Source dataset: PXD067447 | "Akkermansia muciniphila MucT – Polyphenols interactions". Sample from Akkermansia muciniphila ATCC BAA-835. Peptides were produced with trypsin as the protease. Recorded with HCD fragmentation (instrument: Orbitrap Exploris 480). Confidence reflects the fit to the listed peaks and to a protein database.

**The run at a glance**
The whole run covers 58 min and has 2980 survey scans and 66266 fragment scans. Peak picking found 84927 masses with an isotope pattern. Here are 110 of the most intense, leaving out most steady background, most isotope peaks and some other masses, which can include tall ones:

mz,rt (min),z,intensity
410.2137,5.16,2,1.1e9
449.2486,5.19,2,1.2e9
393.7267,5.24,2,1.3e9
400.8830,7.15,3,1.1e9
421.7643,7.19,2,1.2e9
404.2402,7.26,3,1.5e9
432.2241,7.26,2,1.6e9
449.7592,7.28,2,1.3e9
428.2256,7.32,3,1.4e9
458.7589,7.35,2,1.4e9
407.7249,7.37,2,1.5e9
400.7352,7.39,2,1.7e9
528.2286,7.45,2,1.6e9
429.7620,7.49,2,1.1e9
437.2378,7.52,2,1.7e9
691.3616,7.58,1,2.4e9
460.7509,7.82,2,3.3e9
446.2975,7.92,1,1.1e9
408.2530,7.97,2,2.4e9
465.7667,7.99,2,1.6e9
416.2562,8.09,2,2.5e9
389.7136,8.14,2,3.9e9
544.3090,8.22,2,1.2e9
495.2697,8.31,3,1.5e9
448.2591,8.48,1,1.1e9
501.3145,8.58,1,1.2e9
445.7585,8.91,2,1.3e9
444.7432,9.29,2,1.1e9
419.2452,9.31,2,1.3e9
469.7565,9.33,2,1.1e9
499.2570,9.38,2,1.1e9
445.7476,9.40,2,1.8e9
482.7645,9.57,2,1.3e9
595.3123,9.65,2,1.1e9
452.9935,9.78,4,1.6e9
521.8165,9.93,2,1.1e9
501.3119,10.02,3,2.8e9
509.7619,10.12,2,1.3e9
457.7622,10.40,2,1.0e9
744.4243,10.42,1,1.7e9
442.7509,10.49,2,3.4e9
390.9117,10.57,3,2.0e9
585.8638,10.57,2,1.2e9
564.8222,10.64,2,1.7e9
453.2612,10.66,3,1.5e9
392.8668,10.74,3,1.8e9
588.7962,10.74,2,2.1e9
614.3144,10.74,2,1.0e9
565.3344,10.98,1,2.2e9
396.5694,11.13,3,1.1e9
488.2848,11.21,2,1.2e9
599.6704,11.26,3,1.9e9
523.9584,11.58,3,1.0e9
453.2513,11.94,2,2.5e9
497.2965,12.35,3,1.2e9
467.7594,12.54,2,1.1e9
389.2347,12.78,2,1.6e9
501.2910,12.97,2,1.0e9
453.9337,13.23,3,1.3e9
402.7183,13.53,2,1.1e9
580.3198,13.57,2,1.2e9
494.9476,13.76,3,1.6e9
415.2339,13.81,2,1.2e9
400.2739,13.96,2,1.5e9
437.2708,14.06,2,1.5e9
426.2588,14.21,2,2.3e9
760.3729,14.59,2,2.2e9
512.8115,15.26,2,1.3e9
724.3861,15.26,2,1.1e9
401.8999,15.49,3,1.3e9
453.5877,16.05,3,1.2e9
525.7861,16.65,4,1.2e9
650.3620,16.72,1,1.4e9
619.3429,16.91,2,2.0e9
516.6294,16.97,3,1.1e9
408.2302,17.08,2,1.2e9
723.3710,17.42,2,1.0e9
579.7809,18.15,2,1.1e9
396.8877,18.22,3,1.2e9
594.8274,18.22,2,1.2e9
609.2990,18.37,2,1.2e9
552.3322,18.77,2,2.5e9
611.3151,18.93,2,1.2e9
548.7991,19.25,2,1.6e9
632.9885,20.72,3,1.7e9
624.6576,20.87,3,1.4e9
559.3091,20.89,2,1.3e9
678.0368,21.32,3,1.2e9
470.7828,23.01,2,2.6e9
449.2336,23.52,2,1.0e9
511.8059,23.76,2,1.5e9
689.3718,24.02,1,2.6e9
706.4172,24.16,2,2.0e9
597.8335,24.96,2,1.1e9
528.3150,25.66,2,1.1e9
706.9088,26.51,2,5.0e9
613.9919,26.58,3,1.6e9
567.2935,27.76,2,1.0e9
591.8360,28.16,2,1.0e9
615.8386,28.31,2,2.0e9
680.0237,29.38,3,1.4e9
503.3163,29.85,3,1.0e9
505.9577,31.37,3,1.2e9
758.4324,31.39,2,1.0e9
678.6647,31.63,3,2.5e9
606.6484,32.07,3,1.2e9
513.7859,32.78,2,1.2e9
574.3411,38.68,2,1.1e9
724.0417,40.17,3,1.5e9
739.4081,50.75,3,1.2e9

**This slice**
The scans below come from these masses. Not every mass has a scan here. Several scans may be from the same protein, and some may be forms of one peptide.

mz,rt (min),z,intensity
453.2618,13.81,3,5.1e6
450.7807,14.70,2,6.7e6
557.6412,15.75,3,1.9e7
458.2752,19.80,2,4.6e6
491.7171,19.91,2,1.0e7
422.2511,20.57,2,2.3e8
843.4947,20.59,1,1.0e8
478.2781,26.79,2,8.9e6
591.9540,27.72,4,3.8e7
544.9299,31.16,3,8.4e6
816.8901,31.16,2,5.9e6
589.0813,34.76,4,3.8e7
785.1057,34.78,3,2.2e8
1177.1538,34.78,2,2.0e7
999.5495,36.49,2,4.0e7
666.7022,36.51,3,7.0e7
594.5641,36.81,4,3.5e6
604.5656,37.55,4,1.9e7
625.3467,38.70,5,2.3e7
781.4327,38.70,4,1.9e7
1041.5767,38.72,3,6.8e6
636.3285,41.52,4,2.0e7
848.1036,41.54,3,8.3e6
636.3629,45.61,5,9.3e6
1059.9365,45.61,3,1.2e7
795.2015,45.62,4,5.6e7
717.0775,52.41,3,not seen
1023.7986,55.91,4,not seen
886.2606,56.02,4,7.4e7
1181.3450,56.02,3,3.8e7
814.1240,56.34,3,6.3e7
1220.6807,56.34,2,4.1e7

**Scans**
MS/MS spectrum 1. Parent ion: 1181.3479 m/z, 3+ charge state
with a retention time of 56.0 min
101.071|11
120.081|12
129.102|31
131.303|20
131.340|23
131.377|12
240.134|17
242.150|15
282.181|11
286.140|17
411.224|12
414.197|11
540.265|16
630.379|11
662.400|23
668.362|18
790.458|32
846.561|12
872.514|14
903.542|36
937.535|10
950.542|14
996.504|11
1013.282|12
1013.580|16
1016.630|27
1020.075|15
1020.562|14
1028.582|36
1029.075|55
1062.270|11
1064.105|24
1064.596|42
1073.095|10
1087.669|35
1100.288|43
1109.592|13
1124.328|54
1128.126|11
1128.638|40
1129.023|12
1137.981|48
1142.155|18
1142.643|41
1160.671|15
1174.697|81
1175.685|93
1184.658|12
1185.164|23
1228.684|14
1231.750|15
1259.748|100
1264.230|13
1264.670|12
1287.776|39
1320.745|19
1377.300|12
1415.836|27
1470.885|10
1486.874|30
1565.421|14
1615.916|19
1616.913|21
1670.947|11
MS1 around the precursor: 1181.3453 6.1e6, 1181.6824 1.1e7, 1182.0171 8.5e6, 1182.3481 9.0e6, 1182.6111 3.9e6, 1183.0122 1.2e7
First choice: GDIQPGIRLPLVPLAEEKEAQLSALLQRFNIL (99%)
Peak identities: 101.071 [imm. Q]; 120.081 [imm. F]; 242.150 [internal IQ]; 282.181 [internal PLA]; 286.140 [b3]; 411.224 [internal PLAE]; 414.197 [b4]; 540.265 [internal PLAEE]; 630.379 [b12^2]; 662.400 [y5]; 668.362 [internal PLAEEK]; 790.458 [y6]; 872.514 [y15^2]; 903.542 [y7]; 950.542 [b9]; 1016.630 [y8]; 1020.075 [b19-17^2]; 1028.582 [b19^2]; 1029.075 [b19^2 iso1]; 1064.105 [b20^2]; 1087.669 [y9]; 1128.126 [b21^2]; 1142.155 [y20^2]; 1160.671 [b11]; 1174.697 [y10]; 1184.658 [b22^2]; 1185.164 [b22^2 iso1]; 1231.750 [a12]; 1259.748 [b12]; 1287.776 [y11]; 1415.836 [y12]; 1486.874 [y13]; 1615.916 [y14]; 1616.913 [y14 iso1]

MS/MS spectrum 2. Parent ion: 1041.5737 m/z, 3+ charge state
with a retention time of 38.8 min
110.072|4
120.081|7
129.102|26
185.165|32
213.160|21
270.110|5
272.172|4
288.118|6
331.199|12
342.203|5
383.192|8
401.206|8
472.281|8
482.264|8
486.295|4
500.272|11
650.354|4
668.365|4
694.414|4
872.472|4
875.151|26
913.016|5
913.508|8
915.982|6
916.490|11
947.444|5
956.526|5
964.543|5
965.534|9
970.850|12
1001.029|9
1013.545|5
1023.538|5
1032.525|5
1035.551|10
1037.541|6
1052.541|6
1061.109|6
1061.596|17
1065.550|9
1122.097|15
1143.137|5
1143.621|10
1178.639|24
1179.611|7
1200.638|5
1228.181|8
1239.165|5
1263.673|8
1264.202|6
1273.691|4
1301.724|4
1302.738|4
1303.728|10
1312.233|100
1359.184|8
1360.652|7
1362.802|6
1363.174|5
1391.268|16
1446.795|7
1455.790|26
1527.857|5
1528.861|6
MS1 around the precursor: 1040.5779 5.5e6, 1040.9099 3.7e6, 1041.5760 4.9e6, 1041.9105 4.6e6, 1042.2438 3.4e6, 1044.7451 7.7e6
First choice: LVEGTPAVILEAVSKDEANAAKAKLEEAGAK (90%)
Peak identities: 129.102 [y1-18]; 185.165 [a2]; 213.160 [b2]; 270.110 [internal EGT-18]; 288.118 [internal EGT]; 342.203 [b3]; 472.281 [a5]; 482.264 [b5-18]; 500.272 [b5]; 650.354 [b7-18]; 668.365 [b7]; 872.472 [y17^2]; 915.982 [y18^2]; 916.490 [y18^2 iso1]; 956.526 [y19-18^2]; 965.534 [y19^2]; 970.850 [y29^3]; 1001.029 [y20^2]; 1035.551 [parent-18^3]; 1065.550 [y21^2]; 1122.097 [y22^2]; 1178.639 [y23^2]; 1228.181 [y24^2]; 1263.673 [y25^2]; 1303.728 [y26-17^2]; 1312.233 [y26^2]; 1391.268 [y28^2]; 1446.795 [y29-18^2]; 1455.790 [y29^2]

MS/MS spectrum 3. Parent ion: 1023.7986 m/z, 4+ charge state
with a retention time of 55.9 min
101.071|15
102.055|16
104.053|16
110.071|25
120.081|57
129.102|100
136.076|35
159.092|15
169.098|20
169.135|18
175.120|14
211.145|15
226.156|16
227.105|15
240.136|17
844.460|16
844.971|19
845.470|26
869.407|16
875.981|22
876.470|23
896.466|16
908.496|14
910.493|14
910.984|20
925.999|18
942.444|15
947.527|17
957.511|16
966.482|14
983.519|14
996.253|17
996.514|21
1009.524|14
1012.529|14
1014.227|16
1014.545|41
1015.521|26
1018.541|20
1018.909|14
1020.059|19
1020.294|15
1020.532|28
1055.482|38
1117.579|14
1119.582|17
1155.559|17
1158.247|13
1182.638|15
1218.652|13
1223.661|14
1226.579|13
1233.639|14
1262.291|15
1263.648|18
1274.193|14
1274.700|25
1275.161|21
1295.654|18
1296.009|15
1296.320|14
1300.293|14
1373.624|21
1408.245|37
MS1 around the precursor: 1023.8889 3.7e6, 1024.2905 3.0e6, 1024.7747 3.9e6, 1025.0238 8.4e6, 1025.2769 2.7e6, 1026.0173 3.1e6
First choice: no reliable match

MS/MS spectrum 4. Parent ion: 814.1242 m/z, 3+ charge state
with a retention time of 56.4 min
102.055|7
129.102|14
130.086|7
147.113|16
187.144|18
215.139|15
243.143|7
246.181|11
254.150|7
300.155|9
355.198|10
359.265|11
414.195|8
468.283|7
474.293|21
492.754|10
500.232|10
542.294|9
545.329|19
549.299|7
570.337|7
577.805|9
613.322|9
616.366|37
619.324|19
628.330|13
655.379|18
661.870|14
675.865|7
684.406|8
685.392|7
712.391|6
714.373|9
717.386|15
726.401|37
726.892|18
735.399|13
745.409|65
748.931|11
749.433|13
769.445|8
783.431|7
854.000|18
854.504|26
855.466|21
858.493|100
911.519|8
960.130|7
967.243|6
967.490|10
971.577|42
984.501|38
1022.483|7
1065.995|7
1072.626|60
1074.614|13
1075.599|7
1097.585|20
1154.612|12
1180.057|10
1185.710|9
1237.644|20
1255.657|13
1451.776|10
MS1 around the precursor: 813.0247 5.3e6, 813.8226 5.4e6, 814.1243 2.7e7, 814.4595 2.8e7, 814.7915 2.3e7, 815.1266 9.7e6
First choice: ADINKIAEELGTLTILEAADLVK (99%)
Peak identities: 102.055 [imm. E]; 129.102 [y1-18]; 130.086 [y1-17]; 147.113 [y1]; 187.144 [internal TL-28]; 215.139 [internal TL]; 243.143 [internal NK]; 246.181 [y2]; 300.155 [b3]; 355.198 [b7-17^2]; 359.265 [y3]; 414.195 [b4]; 474.293 [y4]; 492.754 [b9^2]; 542.294 [b5]; 545.329 [y5]; 549.299 [b10^2]; 577.805 [b11^2]; 616.366 [y6]; 619.324 [b12-18^2]; 628.330 [b12^2]; 655.379 [b6]; 675.865 [b13-18^2]; 735.399 [b14^2]; 745.409 [y7]; 783.431 [b15-17^2]; 855.466 [b8]; 858.493 [y8]; 971.577 [y9]; 984.501 [b9]; 1072.626 [y10]; 1097.585 [b10]; 1154.612 [b11]; 1185.710 [y11]; 1237.644 [b12-18]; 1255.657 [b12]; 1451.776 [b14-18]

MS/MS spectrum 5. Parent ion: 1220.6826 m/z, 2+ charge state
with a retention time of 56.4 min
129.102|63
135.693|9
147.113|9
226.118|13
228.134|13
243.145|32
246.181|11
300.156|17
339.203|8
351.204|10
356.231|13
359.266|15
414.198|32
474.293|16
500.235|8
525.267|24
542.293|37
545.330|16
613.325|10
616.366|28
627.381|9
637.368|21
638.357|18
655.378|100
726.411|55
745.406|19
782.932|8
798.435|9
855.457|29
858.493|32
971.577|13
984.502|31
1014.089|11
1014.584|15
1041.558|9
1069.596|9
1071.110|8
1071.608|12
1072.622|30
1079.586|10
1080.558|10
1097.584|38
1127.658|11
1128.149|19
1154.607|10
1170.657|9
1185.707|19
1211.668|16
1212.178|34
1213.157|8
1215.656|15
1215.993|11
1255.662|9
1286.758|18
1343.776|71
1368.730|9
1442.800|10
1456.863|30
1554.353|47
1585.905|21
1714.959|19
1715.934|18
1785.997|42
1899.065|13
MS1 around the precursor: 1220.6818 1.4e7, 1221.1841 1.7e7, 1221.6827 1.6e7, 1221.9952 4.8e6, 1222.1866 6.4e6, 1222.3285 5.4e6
Same neutral mass as scan 4, in a different charge state and at about the same time. The peaks in common include that scan's y4, y5, y6, y7, y8, y9, y10 and y11.
First choice: ADINKIAEELGTLTILEAADLVK (99%)
Peak identities: 129.102 [y1-18]; 147.113 [y1]; 228.134 [internal IN]; 243.145 [internal NK]; 246.181 [y2]; 300.156 [b3]; 356.231 [internal INK]; 359.266 [y3]; 414.198 [b4]; 474.293 [y4]; 525.267 [b5-17]; 542.293 [b5]; 545.330 [y5]; 616.366 [y6]; 627.381 [a6]; 637.368 [b6-18]; 638.357 [b6-17]; 655.378 [b6]; 726.411 [b7]; 745.406 [y7]; 782.932 [b15-18^2]; 855.457 [b8]; 858.493 [y8]; 971.577 [y9]; 984.502 [b9]; 1014.089 [y19^2]; 1014.584 [y19^2 iso1]; 1041.558 [b20^2]; 1069.596 [a10]; 1071.110 [y20^2]; 1071.608 [y20^2 iso1]; 1072.622 [y10]; 1080.558 [b10-17]; 1097.584 [b10]; 1127.658 [y21^2]; 1154.607 [b11]; 1185.707 [y11]; 1211.668 [parent-18^2]; 1212.178 [parent-17^2]; 1255.662 [b12]; 1286.758 [y12]; 1343.776 [y13]; 1368.730 [b13]; 1456.863 [y14]; 1585.905 [y15]; 1714.959 [y16]; 1785.997 [y17]; 1899.065 [y18]

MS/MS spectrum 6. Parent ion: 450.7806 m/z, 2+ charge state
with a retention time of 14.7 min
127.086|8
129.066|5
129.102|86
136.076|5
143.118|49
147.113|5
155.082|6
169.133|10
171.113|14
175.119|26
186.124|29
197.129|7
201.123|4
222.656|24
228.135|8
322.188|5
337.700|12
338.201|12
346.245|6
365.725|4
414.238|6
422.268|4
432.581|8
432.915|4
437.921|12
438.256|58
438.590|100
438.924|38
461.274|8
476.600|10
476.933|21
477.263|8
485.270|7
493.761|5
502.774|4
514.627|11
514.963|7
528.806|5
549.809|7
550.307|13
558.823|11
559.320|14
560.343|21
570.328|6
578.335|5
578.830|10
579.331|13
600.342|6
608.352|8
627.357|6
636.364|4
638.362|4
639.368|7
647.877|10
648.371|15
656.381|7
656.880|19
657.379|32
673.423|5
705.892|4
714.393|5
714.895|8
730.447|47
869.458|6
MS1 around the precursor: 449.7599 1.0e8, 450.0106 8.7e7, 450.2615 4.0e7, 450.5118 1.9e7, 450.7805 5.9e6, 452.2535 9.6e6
First choice: GLGLVDAKK (99%)
Peak identities: 129.102 [y1-18]; 143.118 [a2]; 147.113 [y1]; 171.113 [b2]; 228.135 [b3]; 346.245 [y3]; 365.725 [y7^2]; 422.268 [y8^2]; 461.274 [y4]; 560.343 [y5]; 673.423 [y6]; 730.447 [y7]

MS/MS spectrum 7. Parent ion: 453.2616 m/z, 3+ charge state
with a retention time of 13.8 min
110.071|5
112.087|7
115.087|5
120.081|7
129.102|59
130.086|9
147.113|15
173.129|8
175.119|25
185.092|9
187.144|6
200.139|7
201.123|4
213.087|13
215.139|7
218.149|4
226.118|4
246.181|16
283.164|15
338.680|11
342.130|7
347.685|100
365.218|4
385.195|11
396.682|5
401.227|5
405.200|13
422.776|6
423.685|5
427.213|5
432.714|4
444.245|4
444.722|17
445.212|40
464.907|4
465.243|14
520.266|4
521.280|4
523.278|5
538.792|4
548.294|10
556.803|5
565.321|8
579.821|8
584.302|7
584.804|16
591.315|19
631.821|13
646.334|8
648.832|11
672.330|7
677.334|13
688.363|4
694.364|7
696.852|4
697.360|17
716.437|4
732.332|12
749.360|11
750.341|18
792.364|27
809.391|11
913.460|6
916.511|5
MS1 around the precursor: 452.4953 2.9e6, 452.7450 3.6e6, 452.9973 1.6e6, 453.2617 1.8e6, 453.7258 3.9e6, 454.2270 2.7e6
First choice: AKLEEAGAKVDVK (90%)
Peak identities: 129.102 [y1-18]; 130.086 [y1-17]; 147.113 [y1]; 200.139 [b2]; 246.181 [y2]; 523.278 [y10^2]; 548.294 [b11-17^2]; 556.803 [b11^2]; 579.821 [y11^2]; 716.437 [y7]; 916.511 [y9]

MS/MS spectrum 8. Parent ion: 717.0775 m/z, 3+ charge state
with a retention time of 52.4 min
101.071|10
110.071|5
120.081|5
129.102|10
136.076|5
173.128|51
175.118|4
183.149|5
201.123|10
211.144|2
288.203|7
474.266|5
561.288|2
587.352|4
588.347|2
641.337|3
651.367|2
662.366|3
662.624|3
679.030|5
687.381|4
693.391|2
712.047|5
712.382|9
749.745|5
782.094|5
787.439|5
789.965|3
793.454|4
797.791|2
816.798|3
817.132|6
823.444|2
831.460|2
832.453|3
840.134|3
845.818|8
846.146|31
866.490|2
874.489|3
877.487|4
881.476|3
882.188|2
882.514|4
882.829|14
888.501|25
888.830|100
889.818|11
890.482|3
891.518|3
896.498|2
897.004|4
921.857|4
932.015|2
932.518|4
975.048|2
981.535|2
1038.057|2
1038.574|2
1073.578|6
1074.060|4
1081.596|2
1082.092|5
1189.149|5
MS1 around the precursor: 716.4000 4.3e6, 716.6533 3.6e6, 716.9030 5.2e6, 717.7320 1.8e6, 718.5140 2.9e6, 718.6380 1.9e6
First choice: no reliable match

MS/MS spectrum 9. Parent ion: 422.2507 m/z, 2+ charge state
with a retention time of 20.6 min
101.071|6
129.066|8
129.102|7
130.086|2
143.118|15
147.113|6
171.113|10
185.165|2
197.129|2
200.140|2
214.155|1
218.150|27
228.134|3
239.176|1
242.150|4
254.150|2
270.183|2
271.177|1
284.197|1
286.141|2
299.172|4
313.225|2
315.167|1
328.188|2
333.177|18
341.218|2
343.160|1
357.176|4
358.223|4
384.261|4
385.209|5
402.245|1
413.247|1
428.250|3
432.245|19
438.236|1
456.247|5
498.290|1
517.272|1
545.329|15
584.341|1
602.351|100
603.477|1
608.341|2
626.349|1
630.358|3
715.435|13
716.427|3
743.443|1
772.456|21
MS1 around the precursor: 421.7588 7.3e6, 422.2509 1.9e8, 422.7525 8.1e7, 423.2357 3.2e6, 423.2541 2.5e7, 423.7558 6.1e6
First choice: AGLGLVDAK (99%)
Peak identities: 101.071 [a2]; 129.066 [b2]; 129.102 [y1-18]; 130.086 [y1-17]; 143.118 [internal GL-28]; 147.113 [y1]; 171.113 [internal GL]; 200.140 [y2-18]; 214.155 [a3]; 218.150 [y2]; 228.134 [internal GLG]; 242.150 [b3]; 270.183 [internal GLV]; 271.177 [a4]; 284.197 [internal LGL]; 286.141 [internal VDA]; 299.172 [b4]; 315.167 [y3-18]; 328.188 [internal LVD]; 333.177 [y3]; 341.218 [internal GLGL]; 358.223 [y7^2]; 385.209 [internal GLVD]; 413.247 [parent-18^2]; 432.245 [y4]; 545.329 [y5]; 584.341 [y6-18]; 602.351 [y6]; 608.341 [b7-18]; 626.349 [b7]; 715.435 [y7]; 772.456 [y8]
Looks chimeric with: VLLDVQR, 2+, precursor 421.76. Ions: 402.245 [y3]; 517.272 [y4]; 630.358 [y5]; 743.443 [y6]

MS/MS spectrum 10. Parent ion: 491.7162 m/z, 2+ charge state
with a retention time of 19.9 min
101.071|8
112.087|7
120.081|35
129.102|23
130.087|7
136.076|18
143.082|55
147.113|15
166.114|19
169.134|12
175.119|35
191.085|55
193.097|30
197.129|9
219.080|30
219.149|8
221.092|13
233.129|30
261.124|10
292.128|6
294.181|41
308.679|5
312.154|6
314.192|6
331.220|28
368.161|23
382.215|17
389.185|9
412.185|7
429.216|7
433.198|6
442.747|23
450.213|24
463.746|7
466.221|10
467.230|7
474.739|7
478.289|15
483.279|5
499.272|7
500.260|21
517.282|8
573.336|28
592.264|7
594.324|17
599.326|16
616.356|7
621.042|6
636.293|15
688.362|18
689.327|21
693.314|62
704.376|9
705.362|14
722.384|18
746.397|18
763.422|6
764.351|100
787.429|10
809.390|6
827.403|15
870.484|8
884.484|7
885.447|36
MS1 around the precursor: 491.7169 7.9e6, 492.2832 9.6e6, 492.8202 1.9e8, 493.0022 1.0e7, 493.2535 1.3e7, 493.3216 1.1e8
First choice: none found

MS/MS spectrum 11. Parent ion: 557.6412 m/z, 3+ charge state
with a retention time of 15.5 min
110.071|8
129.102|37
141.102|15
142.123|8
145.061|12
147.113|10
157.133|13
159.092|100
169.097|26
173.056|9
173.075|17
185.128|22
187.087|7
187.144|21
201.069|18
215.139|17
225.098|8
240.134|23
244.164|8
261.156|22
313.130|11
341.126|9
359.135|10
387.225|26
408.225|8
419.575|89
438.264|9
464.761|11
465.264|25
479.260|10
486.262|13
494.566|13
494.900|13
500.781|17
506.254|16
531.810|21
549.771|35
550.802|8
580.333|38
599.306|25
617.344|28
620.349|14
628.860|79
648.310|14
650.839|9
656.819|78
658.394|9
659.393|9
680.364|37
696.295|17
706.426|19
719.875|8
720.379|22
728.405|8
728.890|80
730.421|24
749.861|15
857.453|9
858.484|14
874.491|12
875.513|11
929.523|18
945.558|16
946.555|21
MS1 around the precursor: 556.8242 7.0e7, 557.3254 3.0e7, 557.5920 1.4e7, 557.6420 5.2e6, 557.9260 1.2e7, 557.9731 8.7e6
First choice: no reliable match

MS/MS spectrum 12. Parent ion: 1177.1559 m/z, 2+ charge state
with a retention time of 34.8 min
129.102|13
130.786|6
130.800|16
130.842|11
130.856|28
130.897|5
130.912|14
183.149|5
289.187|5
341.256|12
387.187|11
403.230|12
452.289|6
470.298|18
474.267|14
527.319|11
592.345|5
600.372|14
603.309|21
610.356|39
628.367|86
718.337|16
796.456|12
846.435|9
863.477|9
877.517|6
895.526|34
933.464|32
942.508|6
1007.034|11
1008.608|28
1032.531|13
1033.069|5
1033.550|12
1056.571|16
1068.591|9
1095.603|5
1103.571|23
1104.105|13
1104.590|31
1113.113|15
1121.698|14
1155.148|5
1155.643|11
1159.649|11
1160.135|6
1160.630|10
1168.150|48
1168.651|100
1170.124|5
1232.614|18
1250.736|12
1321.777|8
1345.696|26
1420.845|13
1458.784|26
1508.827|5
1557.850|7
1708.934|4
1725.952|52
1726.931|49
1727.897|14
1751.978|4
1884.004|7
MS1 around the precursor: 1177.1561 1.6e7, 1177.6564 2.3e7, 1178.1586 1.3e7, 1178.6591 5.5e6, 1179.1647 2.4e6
First choice: KLVEGTPAVILEAVSKDEANAAK (99%)
Peak identities: 129.102 [y1-18]; 289.187 [y3]; 341.256 [b3]; 387.187 [internal VEGT]; 403.230 [y4]; 452.289 [b4-18]; 470.298 [b4]; 474.267 [y5]; 527.319 [b5]; 600.372 [a6]; 603.309 [y6]; 610.356 [b6-18]; 628.367 [b6]; 718.337 [y7]; 796.456 [b8]; 846.435 [y8]; 863.477 [y17^2]; 877.517 [b9-18]; 895.526 [b9]; 933.464 [y9]; 942.508 [y19^2]; 1007.034 [y20^2]; 1008.608 [b10]; 1032.531 [y10]; 1033.069 [b20^2]; 1056.571 [y21^2]; 1068.591 [b21^2]; 1103.571 [y11]; 1104.105 [b22^2]; 1104.590 [y22-17^2]; 1113.113 [y22^2]; 1121.698 [b11]; 1168.150 [parent-18^2]; 1168.651 [parent-17^2]; 1232.614 [y12]; 1250.736 [b12]; 1321.777 [b13]; 1345.696 [y13]; 1420.845 [b14]; 1458.784 [y14]; 1557.850 [y15]; 1725.952 [y17]; 1884.004 [y19]

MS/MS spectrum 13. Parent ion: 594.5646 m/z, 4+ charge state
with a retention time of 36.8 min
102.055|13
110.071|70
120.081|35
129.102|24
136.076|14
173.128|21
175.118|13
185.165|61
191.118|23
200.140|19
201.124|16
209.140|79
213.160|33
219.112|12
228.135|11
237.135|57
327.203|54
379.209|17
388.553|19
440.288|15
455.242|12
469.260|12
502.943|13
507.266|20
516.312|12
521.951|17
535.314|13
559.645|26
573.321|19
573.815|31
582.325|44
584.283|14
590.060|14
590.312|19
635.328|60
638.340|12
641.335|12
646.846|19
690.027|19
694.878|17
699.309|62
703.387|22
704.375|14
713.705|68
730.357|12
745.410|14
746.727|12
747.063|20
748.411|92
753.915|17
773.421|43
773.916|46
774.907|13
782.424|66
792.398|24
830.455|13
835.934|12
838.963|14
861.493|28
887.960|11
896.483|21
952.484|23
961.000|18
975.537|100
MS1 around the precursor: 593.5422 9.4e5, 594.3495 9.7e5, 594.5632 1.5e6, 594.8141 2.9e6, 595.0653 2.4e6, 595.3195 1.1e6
First choice: HVAFEDLGTLEPLFRDRGFR (99%)
Peak identities: 102.055 [imm. E]; 110.071 [imm. H]; 120.081 [imm. F]; 175.118 [y1]; 191.118 [internal AF-28]; 209.140 [a2]; 219.112 [internal AF]; 237.135 [b2]; 379.209 [y3]; 388.553 [y9^3]; 455.242 [b4]; 469.260 [y11^3]; 502.943 [y12^3]; 521.951 [y13^3]; 535.314 [y4]; 559.645 [y14^3]; 573.321 [y9-18^2]; 573.815 [y9-17^2]; 582.325 [y9^2]; 584.283 [b5]; 590.060 [parent-18^4]; 590.312 [parent-18^4 iso1]; 638.340 [y10-17^2]; 646.846 [y10^2]; 690.027 [y17^3]; 694.878 [y11-17^2]; 699.309 [b6]; 703.387 [y11^2]; 713.705 [y18^3]; 746.727 [y19^3]; 747.063 [y19^3 iso1]; 753.915 [y12^2]; 773.421 [y13-18^2]; 773.916 [y13-17^2]; 782.424 [y13^2]; 830.455 [y14-17^2]; 838.963 [y14^2]; 887.960 [y15-17^2]; 896.483 [y15^2]; 952.484 [y16-17^2]; 961.000 [y16^2]
Looks chimeric with: IVNILQQFGR, 2+, precursor 594.35. Ions: 213.160 [b2]; 327.203 [b3]; 440.288 [b4]; 507.266 [y4]; 635.328 [y5]; 748.411 [y6]; 861.493 [y7]; 975.537 [y8]

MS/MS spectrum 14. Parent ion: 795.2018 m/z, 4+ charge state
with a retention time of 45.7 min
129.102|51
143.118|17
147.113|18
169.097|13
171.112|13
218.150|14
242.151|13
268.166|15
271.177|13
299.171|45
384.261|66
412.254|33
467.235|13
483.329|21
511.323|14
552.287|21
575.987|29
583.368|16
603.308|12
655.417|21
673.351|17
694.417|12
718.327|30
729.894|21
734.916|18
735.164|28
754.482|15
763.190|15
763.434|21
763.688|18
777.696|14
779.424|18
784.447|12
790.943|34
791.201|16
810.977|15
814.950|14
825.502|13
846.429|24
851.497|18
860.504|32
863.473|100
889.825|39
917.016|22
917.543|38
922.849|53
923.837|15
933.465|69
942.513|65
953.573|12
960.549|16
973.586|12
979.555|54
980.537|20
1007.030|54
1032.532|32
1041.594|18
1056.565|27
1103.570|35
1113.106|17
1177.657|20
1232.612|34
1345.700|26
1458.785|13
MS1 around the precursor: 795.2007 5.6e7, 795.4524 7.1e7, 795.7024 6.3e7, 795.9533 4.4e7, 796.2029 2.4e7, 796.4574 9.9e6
Relative to scan 12, this peptide measures about 824.48 Da heavier. Recurring here: that scan's y12, y13, y14, y17^2, y19^2, y20^2, y21^2 and y22^2.
First choice: AGLGLVDAKKLVEGTPAVILEAVSKDEANAAK (99%)
Peak identities: 129.102 [y1-18]; 143.118 [internal GL-28]; 147.113 [y1]; 169.097 [internal PA]; 171.112 [internal GL]; 218.150 [y2]; 242.151 [b3]; 268.166 [internal PAV]; 271.177 [y3-18]; 299.171 [b4]; 384.261 [a5]; 412.254 [b5]; 467.235 [y9^2]; 483.329 [a6]; 511.323 [b6]; 552.287 [y11^2]; 575.987 [y17^3]; 583.368 [b12^2]; 603.308 [y6]; 673.351 [y13^2]; 718.327 [y7]; 729.894 [y14^2]; 734.916 [y29^4]; 735.164 [y29^4 iso1]; 763.190 [y30^4]; 763.434 [y30^4 iso1]; 763.688 [y30^4 iso2]; 779.424 [y15^2]; 790.943 [parent-17^4]; 791.201 [parent-17^4 iso1]; 810.977 [b17^2]; 814.950 [y16^2]; 846.429 [y8]; 860.504 [b18^2]; 863.473 [y17^2]; 889.825 [y26^3]; 922.849 [y27^3]; 933.465 [y9]; 942.513 [y19^2]; 953.573 [b10]; 960.549 [y28^3]; 973.586 [b20^2]; 979.555 [y29^3]; 1007.030 [y20^2]; 1032.532 [y10]; 1056.565 [y21^2]; 1103.570 [y11]; 1113.106 [y22^2]; 1232.612 [y12]; 1345.700 [y13]; 1458.785 [y14]

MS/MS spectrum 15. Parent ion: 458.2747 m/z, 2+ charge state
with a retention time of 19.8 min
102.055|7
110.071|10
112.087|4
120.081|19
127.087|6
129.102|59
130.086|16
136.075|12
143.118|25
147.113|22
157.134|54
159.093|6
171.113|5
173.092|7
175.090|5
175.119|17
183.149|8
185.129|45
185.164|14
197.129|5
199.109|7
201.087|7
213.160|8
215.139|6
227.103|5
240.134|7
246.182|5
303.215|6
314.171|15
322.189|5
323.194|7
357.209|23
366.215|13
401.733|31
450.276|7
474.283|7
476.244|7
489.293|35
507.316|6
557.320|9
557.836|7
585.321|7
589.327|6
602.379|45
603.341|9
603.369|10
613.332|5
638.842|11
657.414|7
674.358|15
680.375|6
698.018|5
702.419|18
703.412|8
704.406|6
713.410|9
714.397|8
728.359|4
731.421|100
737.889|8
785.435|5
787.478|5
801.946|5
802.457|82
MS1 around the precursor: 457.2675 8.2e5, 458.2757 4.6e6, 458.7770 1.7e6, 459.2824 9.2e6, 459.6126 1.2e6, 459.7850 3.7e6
First choice: LAELWRK (95%)
Peak identities: 102.055 [imm. E]; 112.087 [imm. R-17]; 129.102 [y1-18]; 130.086 [y1-17]; 147.113 [y1]; 157.134 [a2]; 159.093 [imm. W]; 173.092 [internal AE-28]; 185.129 [b2]; 201.087 [internal AE]; 303.215 [y2]; 314.171 [b3]; 357.209 [y5-18^2]; 366.215 [y5^2]; 401.733 [y6^2]; 489.293 [y3]; 602.379 [y4]; 613.332 [b5]; 713.410 [y5-18]; 714.397 [y5-17]; 731.421 [y5]; 785.435 [y6-17]; 802.457 [y6]

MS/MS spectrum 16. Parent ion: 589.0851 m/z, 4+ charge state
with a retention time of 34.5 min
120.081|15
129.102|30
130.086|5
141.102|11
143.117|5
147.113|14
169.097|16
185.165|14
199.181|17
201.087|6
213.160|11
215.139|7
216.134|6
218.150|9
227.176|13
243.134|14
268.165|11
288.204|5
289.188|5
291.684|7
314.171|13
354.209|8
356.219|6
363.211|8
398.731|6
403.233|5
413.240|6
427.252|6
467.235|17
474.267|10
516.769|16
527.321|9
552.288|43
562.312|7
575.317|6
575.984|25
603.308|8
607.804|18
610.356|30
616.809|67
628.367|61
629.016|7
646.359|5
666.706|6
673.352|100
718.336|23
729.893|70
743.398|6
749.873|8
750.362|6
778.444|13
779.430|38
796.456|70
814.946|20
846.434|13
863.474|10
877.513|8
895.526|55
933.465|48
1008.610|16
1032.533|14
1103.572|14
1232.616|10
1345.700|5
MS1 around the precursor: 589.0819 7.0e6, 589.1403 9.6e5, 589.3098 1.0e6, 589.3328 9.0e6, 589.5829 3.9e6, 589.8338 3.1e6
The same neutral mass as scan 12, at another charge and at about the same time. Recurring here: that scan's y7, y8, y9, y10, y11, y12, y13 and y17^2.
First choice: KLVEGTPAVILEAVSKDEANAAK (90%)
Peak identities: 129.102 [y1-18]; 130.086 [y1-17]; 141.102 [internal PA-28]; 147.113 [y1]; 169.097 [internal PA]; 185.165 [internal LV-28]; 199.181 [internal IL-28]; 201.087 [internal EA]; 213.160 [internal LV]; 215.139 [internal LE-28]; 216.134 [internal SK]; 218.150 [y2]; 227.176 [internal IL]; 243.134 [internal LE]; 268.165 [internal PAV]; 289.188 [y3]; 314.171 [internal LEA]; 354.209 [b7-18^2]; 356.219 [internal ILE]; 363.211 [b7^2]; 398.731 [b8^2]; 403.233 [y4]; 413.240 [internal LEAV]; 427.252 [internal ILEA]; 467.235 [y9^2]; 474.267 [y5]; 516.769 [y10^2]; 527.321 [b5]; 552.288 [y11^2]; 575.984 [y17^3]; 603.308 [y6]; 607.804 [y12-18^2]; 610.356 [b6-18]; 616.809 [y12^2]; 628.367 [b6]; 673.352 [y13^2]; 718.336 [y7]; 729.893 [y14^2]; 778.444 [b8-18]; 779.430 [y15^2]; 796.456 [b8]; 814.946 [y16^2]; 846.434 [y8]; 863.474 [y17^2]; 877.513 [b9-18]; 895.526 [b9]; 933.465 [y9]; 1008.610 [b10]; 1032.533 [y10]; 1103.572 [y11]; 1232.616 [y12]; 1345.700 [y13]

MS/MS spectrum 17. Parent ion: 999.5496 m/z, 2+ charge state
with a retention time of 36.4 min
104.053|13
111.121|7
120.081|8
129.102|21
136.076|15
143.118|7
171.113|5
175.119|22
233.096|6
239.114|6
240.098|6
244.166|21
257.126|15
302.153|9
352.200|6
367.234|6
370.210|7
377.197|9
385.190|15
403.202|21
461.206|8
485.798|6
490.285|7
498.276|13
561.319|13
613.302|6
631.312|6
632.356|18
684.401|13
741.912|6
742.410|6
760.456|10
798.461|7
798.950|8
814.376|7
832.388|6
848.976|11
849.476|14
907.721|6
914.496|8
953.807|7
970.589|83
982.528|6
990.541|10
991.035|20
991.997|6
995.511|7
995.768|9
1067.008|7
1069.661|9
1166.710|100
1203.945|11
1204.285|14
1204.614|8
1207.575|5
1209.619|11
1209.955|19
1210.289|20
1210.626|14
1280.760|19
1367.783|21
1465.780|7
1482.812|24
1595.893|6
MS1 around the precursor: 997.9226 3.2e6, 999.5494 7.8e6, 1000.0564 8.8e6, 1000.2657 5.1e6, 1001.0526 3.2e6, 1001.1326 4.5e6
First choice: GLMTLDSNPVPIKAALAMR (99%)
Peak identities: 104.053 [imm. M]; 143.118 [a2]; 171.113 [b2]; 175.119 [y1]; 233.096 [internal MT]; 302.153 [b3]; 377.197 [y3]; 385.190 [b4-18]; 403.202 [b4]; 461.206 [internal MTLD]; 485.798 [y9^2]; 490.285 [y4]; 498.276 [b5-18]; 561.319 [y5]; 613.302 [b6-18]; 631.312 [b6]; 632.356 [y6]; 684.401 [y13^2]; 741.912 [y14^2]; 742.410 [y14^2 iso1]; 760.456 [y7]; 814.376 [b8-18]; 832.388 [b8]; 848.976 [y16^2]; 849.476 [y16^2 iso1]; 914.496 [y17^2]; 970.589 [y9]; 990.541 [parent-18^2]; 991.035 [parent-17^2]; 1069.661 [y10]; 1166.710 [y11]; 1280.760 [y12]; 1367.783 [y13]; 1465.780 [y14-17]; 1482.812 [y14]; 1595.893 [y15]

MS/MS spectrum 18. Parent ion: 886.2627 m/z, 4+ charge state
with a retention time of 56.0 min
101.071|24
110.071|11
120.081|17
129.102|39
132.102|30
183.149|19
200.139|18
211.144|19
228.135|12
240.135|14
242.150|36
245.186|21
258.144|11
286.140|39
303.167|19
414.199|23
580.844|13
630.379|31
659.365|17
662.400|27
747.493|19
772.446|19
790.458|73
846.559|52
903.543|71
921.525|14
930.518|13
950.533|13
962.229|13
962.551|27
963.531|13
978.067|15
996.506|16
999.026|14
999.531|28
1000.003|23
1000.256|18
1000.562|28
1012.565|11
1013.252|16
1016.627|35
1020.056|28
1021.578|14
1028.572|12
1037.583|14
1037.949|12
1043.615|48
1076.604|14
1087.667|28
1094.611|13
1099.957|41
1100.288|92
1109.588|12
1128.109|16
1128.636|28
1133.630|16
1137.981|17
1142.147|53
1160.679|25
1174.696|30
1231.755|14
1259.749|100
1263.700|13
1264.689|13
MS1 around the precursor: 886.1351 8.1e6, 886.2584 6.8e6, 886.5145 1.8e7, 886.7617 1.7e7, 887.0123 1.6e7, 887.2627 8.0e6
Same neutral mass as scan 1, at another charge and at about the same time. The peaks in common include scan 1's b19^2, y5, y6, y7, y8, y9, y10 and y20^2.
First choice: GDIQPGIRLPLVPLAEEKEAQLSALLQRFNIL (90%)
Peak identities: 101.071 [imm. Q]; 120.081 [imm. F]; 132.102 [y1]; 183.149 [internal LP-28]; 200.139 [internal NI-28]; 211.144 [internal LP]; 228.135 [internal NI]; 242.150 [internal IQ]; 245.186 [y2]; 258.144 [a3]; 286.140 [b3]; 414.199 [b4]; 580.844 [b11^2]; 630.379 [b12^2]; 662.400 [y5]; 790.458 [y6]; 903.543 [y7]; 1016.627 [y8]; 1020.056 [b19-17^2]; 1028.572 [b19^2]; 1043.615 [y28^3]; 1087.667 [y9]; 1099.957 [b30^3]; 1100.288 [b30^3 iso1]; 1133.630 [y20-17^2]; 1142.147 [y20^2]; 1160.679 [b11]; 1174.696 [y10]; 1231.755 [a12]; 1259.749 [b12]; 1263.700 [b24^2]

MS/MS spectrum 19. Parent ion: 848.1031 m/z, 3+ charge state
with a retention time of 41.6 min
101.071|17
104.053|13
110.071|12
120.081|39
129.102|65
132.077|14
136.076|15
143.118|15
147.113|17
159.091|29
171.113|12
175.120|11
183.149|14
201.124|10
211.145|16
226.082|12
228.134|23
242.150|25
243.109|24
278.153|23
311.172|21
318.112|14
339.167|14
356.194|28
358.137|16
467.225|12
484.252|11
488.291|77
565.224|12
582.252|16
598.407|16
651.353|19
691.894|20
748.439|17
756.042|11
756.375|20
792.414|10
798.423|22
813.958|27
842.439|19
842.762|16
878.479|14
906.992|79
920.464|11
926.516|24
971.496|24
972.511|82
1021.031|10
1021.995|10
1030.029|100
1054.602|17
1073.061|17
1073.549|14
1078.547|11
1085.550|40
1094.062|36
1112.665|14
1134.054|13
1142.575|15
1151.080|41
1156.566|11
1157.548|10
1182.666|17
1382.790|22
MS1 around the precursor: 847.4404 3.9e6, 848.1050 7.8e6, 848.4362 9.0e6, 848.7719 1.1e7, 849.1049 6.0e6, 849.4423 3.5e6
First choice: AGLNQDMGEMLSLQKKFYPLMK (99%)
Peak identities: 101.071 [a2]; 104.053 [imm. M]; 120.081 [imm. F]; 129.102 [y1-18]; 136.076 [imm. Y]; 143.118 [internal GL-28]; 147.113 [y1]; 171.113 [internal GL]; 183.149 [internal PL-28]; 201.124 [internal LS]; 211.145 [internal PL]; 228.134 [internal LN]; 242.150 [b3]; 243.109 [internal NQ]; 278.153 [y2]; 318.112 [internal MGE]; 339.167 [b4-17]; 356.194 [b4]; 358.137 [internal NQD]; 467.225 [b5-17]; 484.252 [b5]; 488.291 [y4]; 582.252 [b6-17]; 651.353 [y5]; 691.894 [y11^2]; 748.439 [y12^2]; 798.423 [y6]; 813.958 [y13^2]; 878.479 [y14^2]; 906.992 [y15^2]; 926.516 [y7]; 972.511 [y16^2]; 1030.029 [y17^2]; 1054.602 [y8]; 1085.550 [y18-17^2]; 1094.062 [y18^2]; 1151.080 [y19^2]; 1182.666 [y9]; 1382.790 [y11]

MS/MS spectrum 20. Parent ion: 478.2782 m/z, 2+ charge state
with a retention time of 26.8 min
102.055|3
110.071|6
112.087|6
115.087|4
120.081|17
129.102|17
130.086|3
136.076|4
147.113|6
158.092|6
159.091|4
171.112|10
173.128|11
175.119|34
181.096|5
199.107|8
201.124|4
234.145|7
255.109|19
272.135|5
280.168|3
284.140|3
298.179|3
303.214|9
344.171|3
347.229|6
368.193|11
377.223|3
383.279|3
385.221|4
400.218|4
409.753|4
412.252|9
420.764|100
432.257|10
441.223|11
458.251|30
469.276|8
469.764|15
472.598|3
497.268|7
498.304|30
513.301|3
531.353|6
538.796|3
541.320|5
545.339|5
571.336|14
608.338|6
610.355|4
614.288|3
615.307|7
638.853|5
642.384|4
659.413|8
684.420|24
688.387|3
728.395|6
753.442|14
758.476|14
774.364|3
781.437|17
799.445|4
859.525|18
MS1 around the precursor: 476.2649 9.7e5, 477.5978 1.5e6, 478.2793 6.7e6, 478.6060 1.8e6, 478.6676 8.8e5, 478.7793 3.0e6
First choice: DRLLPWR (99%)
Peak identities: 112.087 [imm. R-17]; 158.092 [y1-17]; 159.091 [imm. W]; 175.119 [y1]; 255.109 [b2-17]; 272.135 [b2]; 284.140 [internal PW]; 298.179 [b5^2]; 344.171 [y2-17]; 368.193 [b3-17]; 383.279 [internal RLL]; 385.221 [b3]; 412.252 [y6-17^2]; 420.764 [y6^2]; 441.223 [y3-17]; 458.251 [y3]; 469.276 [parent-18^2]; 469.764 [parent-17^2]; 498.304 [b4]; 571.336 [y4]; 684.420 [y5]; 753.442 [a6]; 781.437 [b6]

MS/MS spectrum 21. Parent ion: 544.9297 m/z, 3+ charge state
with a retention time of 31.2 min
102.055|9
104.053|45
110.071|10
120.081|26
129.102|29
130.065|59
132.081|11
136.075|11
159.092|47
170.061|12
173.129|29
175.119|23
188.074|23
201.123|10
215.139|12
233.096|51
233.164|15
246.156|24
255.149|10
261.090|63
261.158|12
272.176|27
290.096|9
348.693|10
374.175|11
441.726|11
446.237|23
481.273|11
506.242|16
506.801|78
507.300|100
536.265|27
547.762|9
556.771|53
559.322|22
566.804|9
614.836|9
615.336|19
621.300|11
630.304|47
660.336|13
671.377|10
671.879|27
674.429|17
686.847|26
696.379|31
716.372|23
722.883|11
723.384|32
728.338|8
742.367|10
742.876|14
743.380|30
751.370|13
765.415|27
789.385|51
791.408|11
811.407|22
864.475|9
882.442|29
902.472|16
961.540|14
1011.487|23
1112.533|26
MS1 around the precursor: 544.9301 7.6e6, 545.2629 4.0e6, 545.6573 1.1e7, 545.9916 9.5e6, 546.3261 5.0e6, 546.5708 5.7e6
First choice: MELFTEADHLAEAR (99%)
Peak identities: 102.055 [imm. E]; 104.053 [imm. M]; 110.071 [imm. H]; 120.081 [imm. F]; 175.119 [y1]; 233.096 [a2]; 233.164 [internal LF-28]; 246.156 [y2]; 261.090 [b2]; 261.158 [internal LF]; 348.693 [y6^2]; 374.175 [b3]; 441.726 [y8^2]; 446.237 [y4]; 506.242 [y9^2]; 547.762 [y10-18^2]; 556.771 [y10^2]; 559.322 [y5]; 621.300 [y11-18^2]; 630.304 [y11^2]; 686.847 [y12^2]; 696.379 [y6]; 742.367 [y13-18^2]; 751.370 [y13^2]; 811.407 [y7]; 882.442 [y8]; 1011.487 [y9]; 1112.533 [y10]

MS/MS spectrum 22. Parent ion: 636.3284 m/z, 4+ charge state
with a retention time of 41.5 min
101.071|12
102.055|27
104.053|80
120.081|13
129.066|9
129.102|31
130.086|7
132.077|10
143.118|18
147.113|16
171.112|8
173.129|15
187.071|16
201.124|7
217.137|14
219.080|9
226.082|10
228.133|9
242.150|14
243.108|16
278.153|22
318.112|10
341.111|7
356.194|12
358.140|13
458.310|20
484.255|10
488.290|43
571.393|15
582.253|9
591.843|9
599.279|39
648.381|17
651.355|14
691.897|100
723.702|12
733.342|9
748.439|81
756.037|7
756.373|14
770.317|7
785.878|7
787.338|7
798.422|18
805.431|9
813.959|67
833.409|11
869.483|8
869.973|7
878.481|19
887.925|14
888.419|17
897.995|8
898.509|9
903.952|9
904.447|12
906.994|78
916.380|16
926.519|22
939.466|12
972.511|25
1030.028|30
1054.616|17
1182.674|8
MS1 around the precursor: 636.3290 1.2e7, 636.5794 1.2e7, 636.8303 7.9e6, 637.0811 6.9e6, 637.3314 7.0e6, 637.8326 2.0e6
Same neutral mass as scan 19, at another charge and at about the same time. Recurring here: scan 19's y9, y11^2, y12^2, y13^2, y14^2, y15^2, y16^2 and y17^2.
First choice: AGLNQDMGEMLSLQKKFYPLMK (99%)
Peak identities: 101.071 [a2]; 102.055 [imm. E]; 104.053 [imm. M]; 120.081 [imm. F]; 129.066 [b2]; 129.102 [y1-18]; 130.086 [y1-17]; 143.118 [internal GL-28]; 147.113 [y1]; 171.112 [internal GL]; 173.129 [internal LS-28]; 187.071 [internal GE]; 201.124 [internal LS]; 228.133 [internal LN]; 242.150 [b3]; 243.108 [internal NQ]; 278.153 [y2]; 318.112 [internal MGE]; 356.194 [b4]; 484.255 [b5]; 488.290 [y4]; 582.253 [b6-17]; 591.843 [y9^2]; 599.279 [b6]; 648.381 [y10^2]; 651.355 [y5]; 691.897 [y11^2]; 748.439 [y12^2]; 770.317 [b8-17]; 787.338 [b8]; 798.422 [y6]; 813.959 [y13^2]; 869.483 [y14-18^2]; 869.973 [y14-17^2]; 878.481 [y14^2]; 897.995 [y15-18^2]; 906.994 [y15^2]; 916.380 [b9]; 926.519 [y7]; 972.511 [y16^2]; 1030.028 [y17^2]; 1054.616 [y8]; 1182.674 [y9]

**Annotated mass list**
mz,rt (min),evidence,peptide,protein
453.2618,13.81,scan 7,AKLEEAGAKVDVK,rplL
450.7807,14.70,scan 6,GLGLVDAKK,rplL
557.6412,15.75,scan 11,not assigned,-
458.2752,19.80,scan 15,LAELWRK,Esterase/lipase-like protein (B2UNY7)
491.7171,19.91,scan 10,not assigned,-
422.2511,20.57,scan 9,AGLGLVDAK,rplL
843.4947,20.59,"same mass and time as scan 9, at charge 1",AGLGLVDAK,rplL
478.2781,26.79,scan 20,DRLLPWR,Esterase/lipase-like protein (B2UNY7)
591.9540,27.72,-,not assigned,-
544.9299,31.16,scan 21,MELFTEADHLAEAR,Esterase/lipase-like protein (B2UNY7)
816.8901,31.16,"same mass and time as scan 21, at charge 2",MELFTEADHLAEAR,Esterase/lipase-like protein (B2UNY7)
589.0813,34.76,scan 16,KLVEGTPAVILEAVSKDEANAAK,rplL
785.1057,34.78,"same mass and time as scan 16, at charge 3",KLVEGTPAVILEAVSKDEANAAK,rplL
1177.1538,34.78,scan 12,KLVEGTPAVILEAVSKDEANAAK,rplL
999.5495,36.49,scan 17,GLMTLDSNPVPIKAALAMR,dapA
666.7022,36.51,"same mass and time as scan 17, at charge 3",GLMTLDSNPVPIKAALAMR,dapA
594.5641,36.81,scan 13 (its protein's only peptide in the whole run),HVAFEDLGTLEPLFRDRGFR,Glutamine amidotransferase class-I (B2UNQ1) (rests on one peptide)
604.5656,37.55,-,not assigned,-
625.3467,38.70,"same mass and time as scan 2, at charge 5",LVEGTPAVILEAVSKDEANAAKAKLEEAGAK,rplL
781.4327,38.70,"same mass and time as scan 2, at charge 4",LVEGTPAVILEAVSKDEANAAKAKLEEAGAK,rplL
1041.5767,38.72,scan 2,LVEGTPAVILEAVSKDEANAAKAKLEEAGAK,rplL
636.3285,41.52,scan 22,AGLNQDMGEMLSLQKKFYPLMK,dapA
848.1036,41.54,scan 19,AGLNQDMGEMLSLQKKFYPLMK,dapA
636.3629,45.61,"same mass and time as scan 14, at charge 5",AGLGLVDAKKLVEGTPAVILEAVSKDEANAAK,rplL
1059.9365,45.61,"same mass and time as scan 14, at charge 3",AGLGLVDAKKLVEGTPAVILEAVSKDEANAAK,rplL
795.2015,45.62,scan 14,AGLGLVDAKKLVEGTPAVILEAVSKDEANAAK,rplL
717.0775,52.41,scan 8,not assigned,-
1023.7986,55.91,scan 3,not assigned,-
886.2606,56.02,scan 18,GDIQPGIRLPLVPLAEEKEAQLSALLQRFNIL,dapA
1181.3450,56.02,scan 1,GDIQPGIRLPLVPLAEEKEAQLSALLQRFNIL,dapA
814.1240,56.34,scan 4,ADINKIAEELGTLTILEAADLVK,rplL
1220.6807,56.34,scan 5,ADINKIAEELGTLTILEAADLVK,rplL

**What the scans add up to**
- Scans 1, 17, 18, 19 and 22: 3 peptides of 4-hydroxy-tetrahydrodipicolinate synthase (dapA, B2UMF2). These scans cover residues 221-293 of its 293 residues.
- Scans 2, 4, 5, 6, 7, 9, 12, 14 and 16: 7 peptides of Large ribosomal subunit protein bL12 (rplL, B2UQY3). These scans cover residues 2-24 and 80-124 of its 124 residues.
- Scans 15, 20 and 21: 3 peptides of Esterase/lipase-like protein (Amuc_0519, B2UNY7). These scans cover residues 1-14, 218-224 and 229-235 of its 291 residues.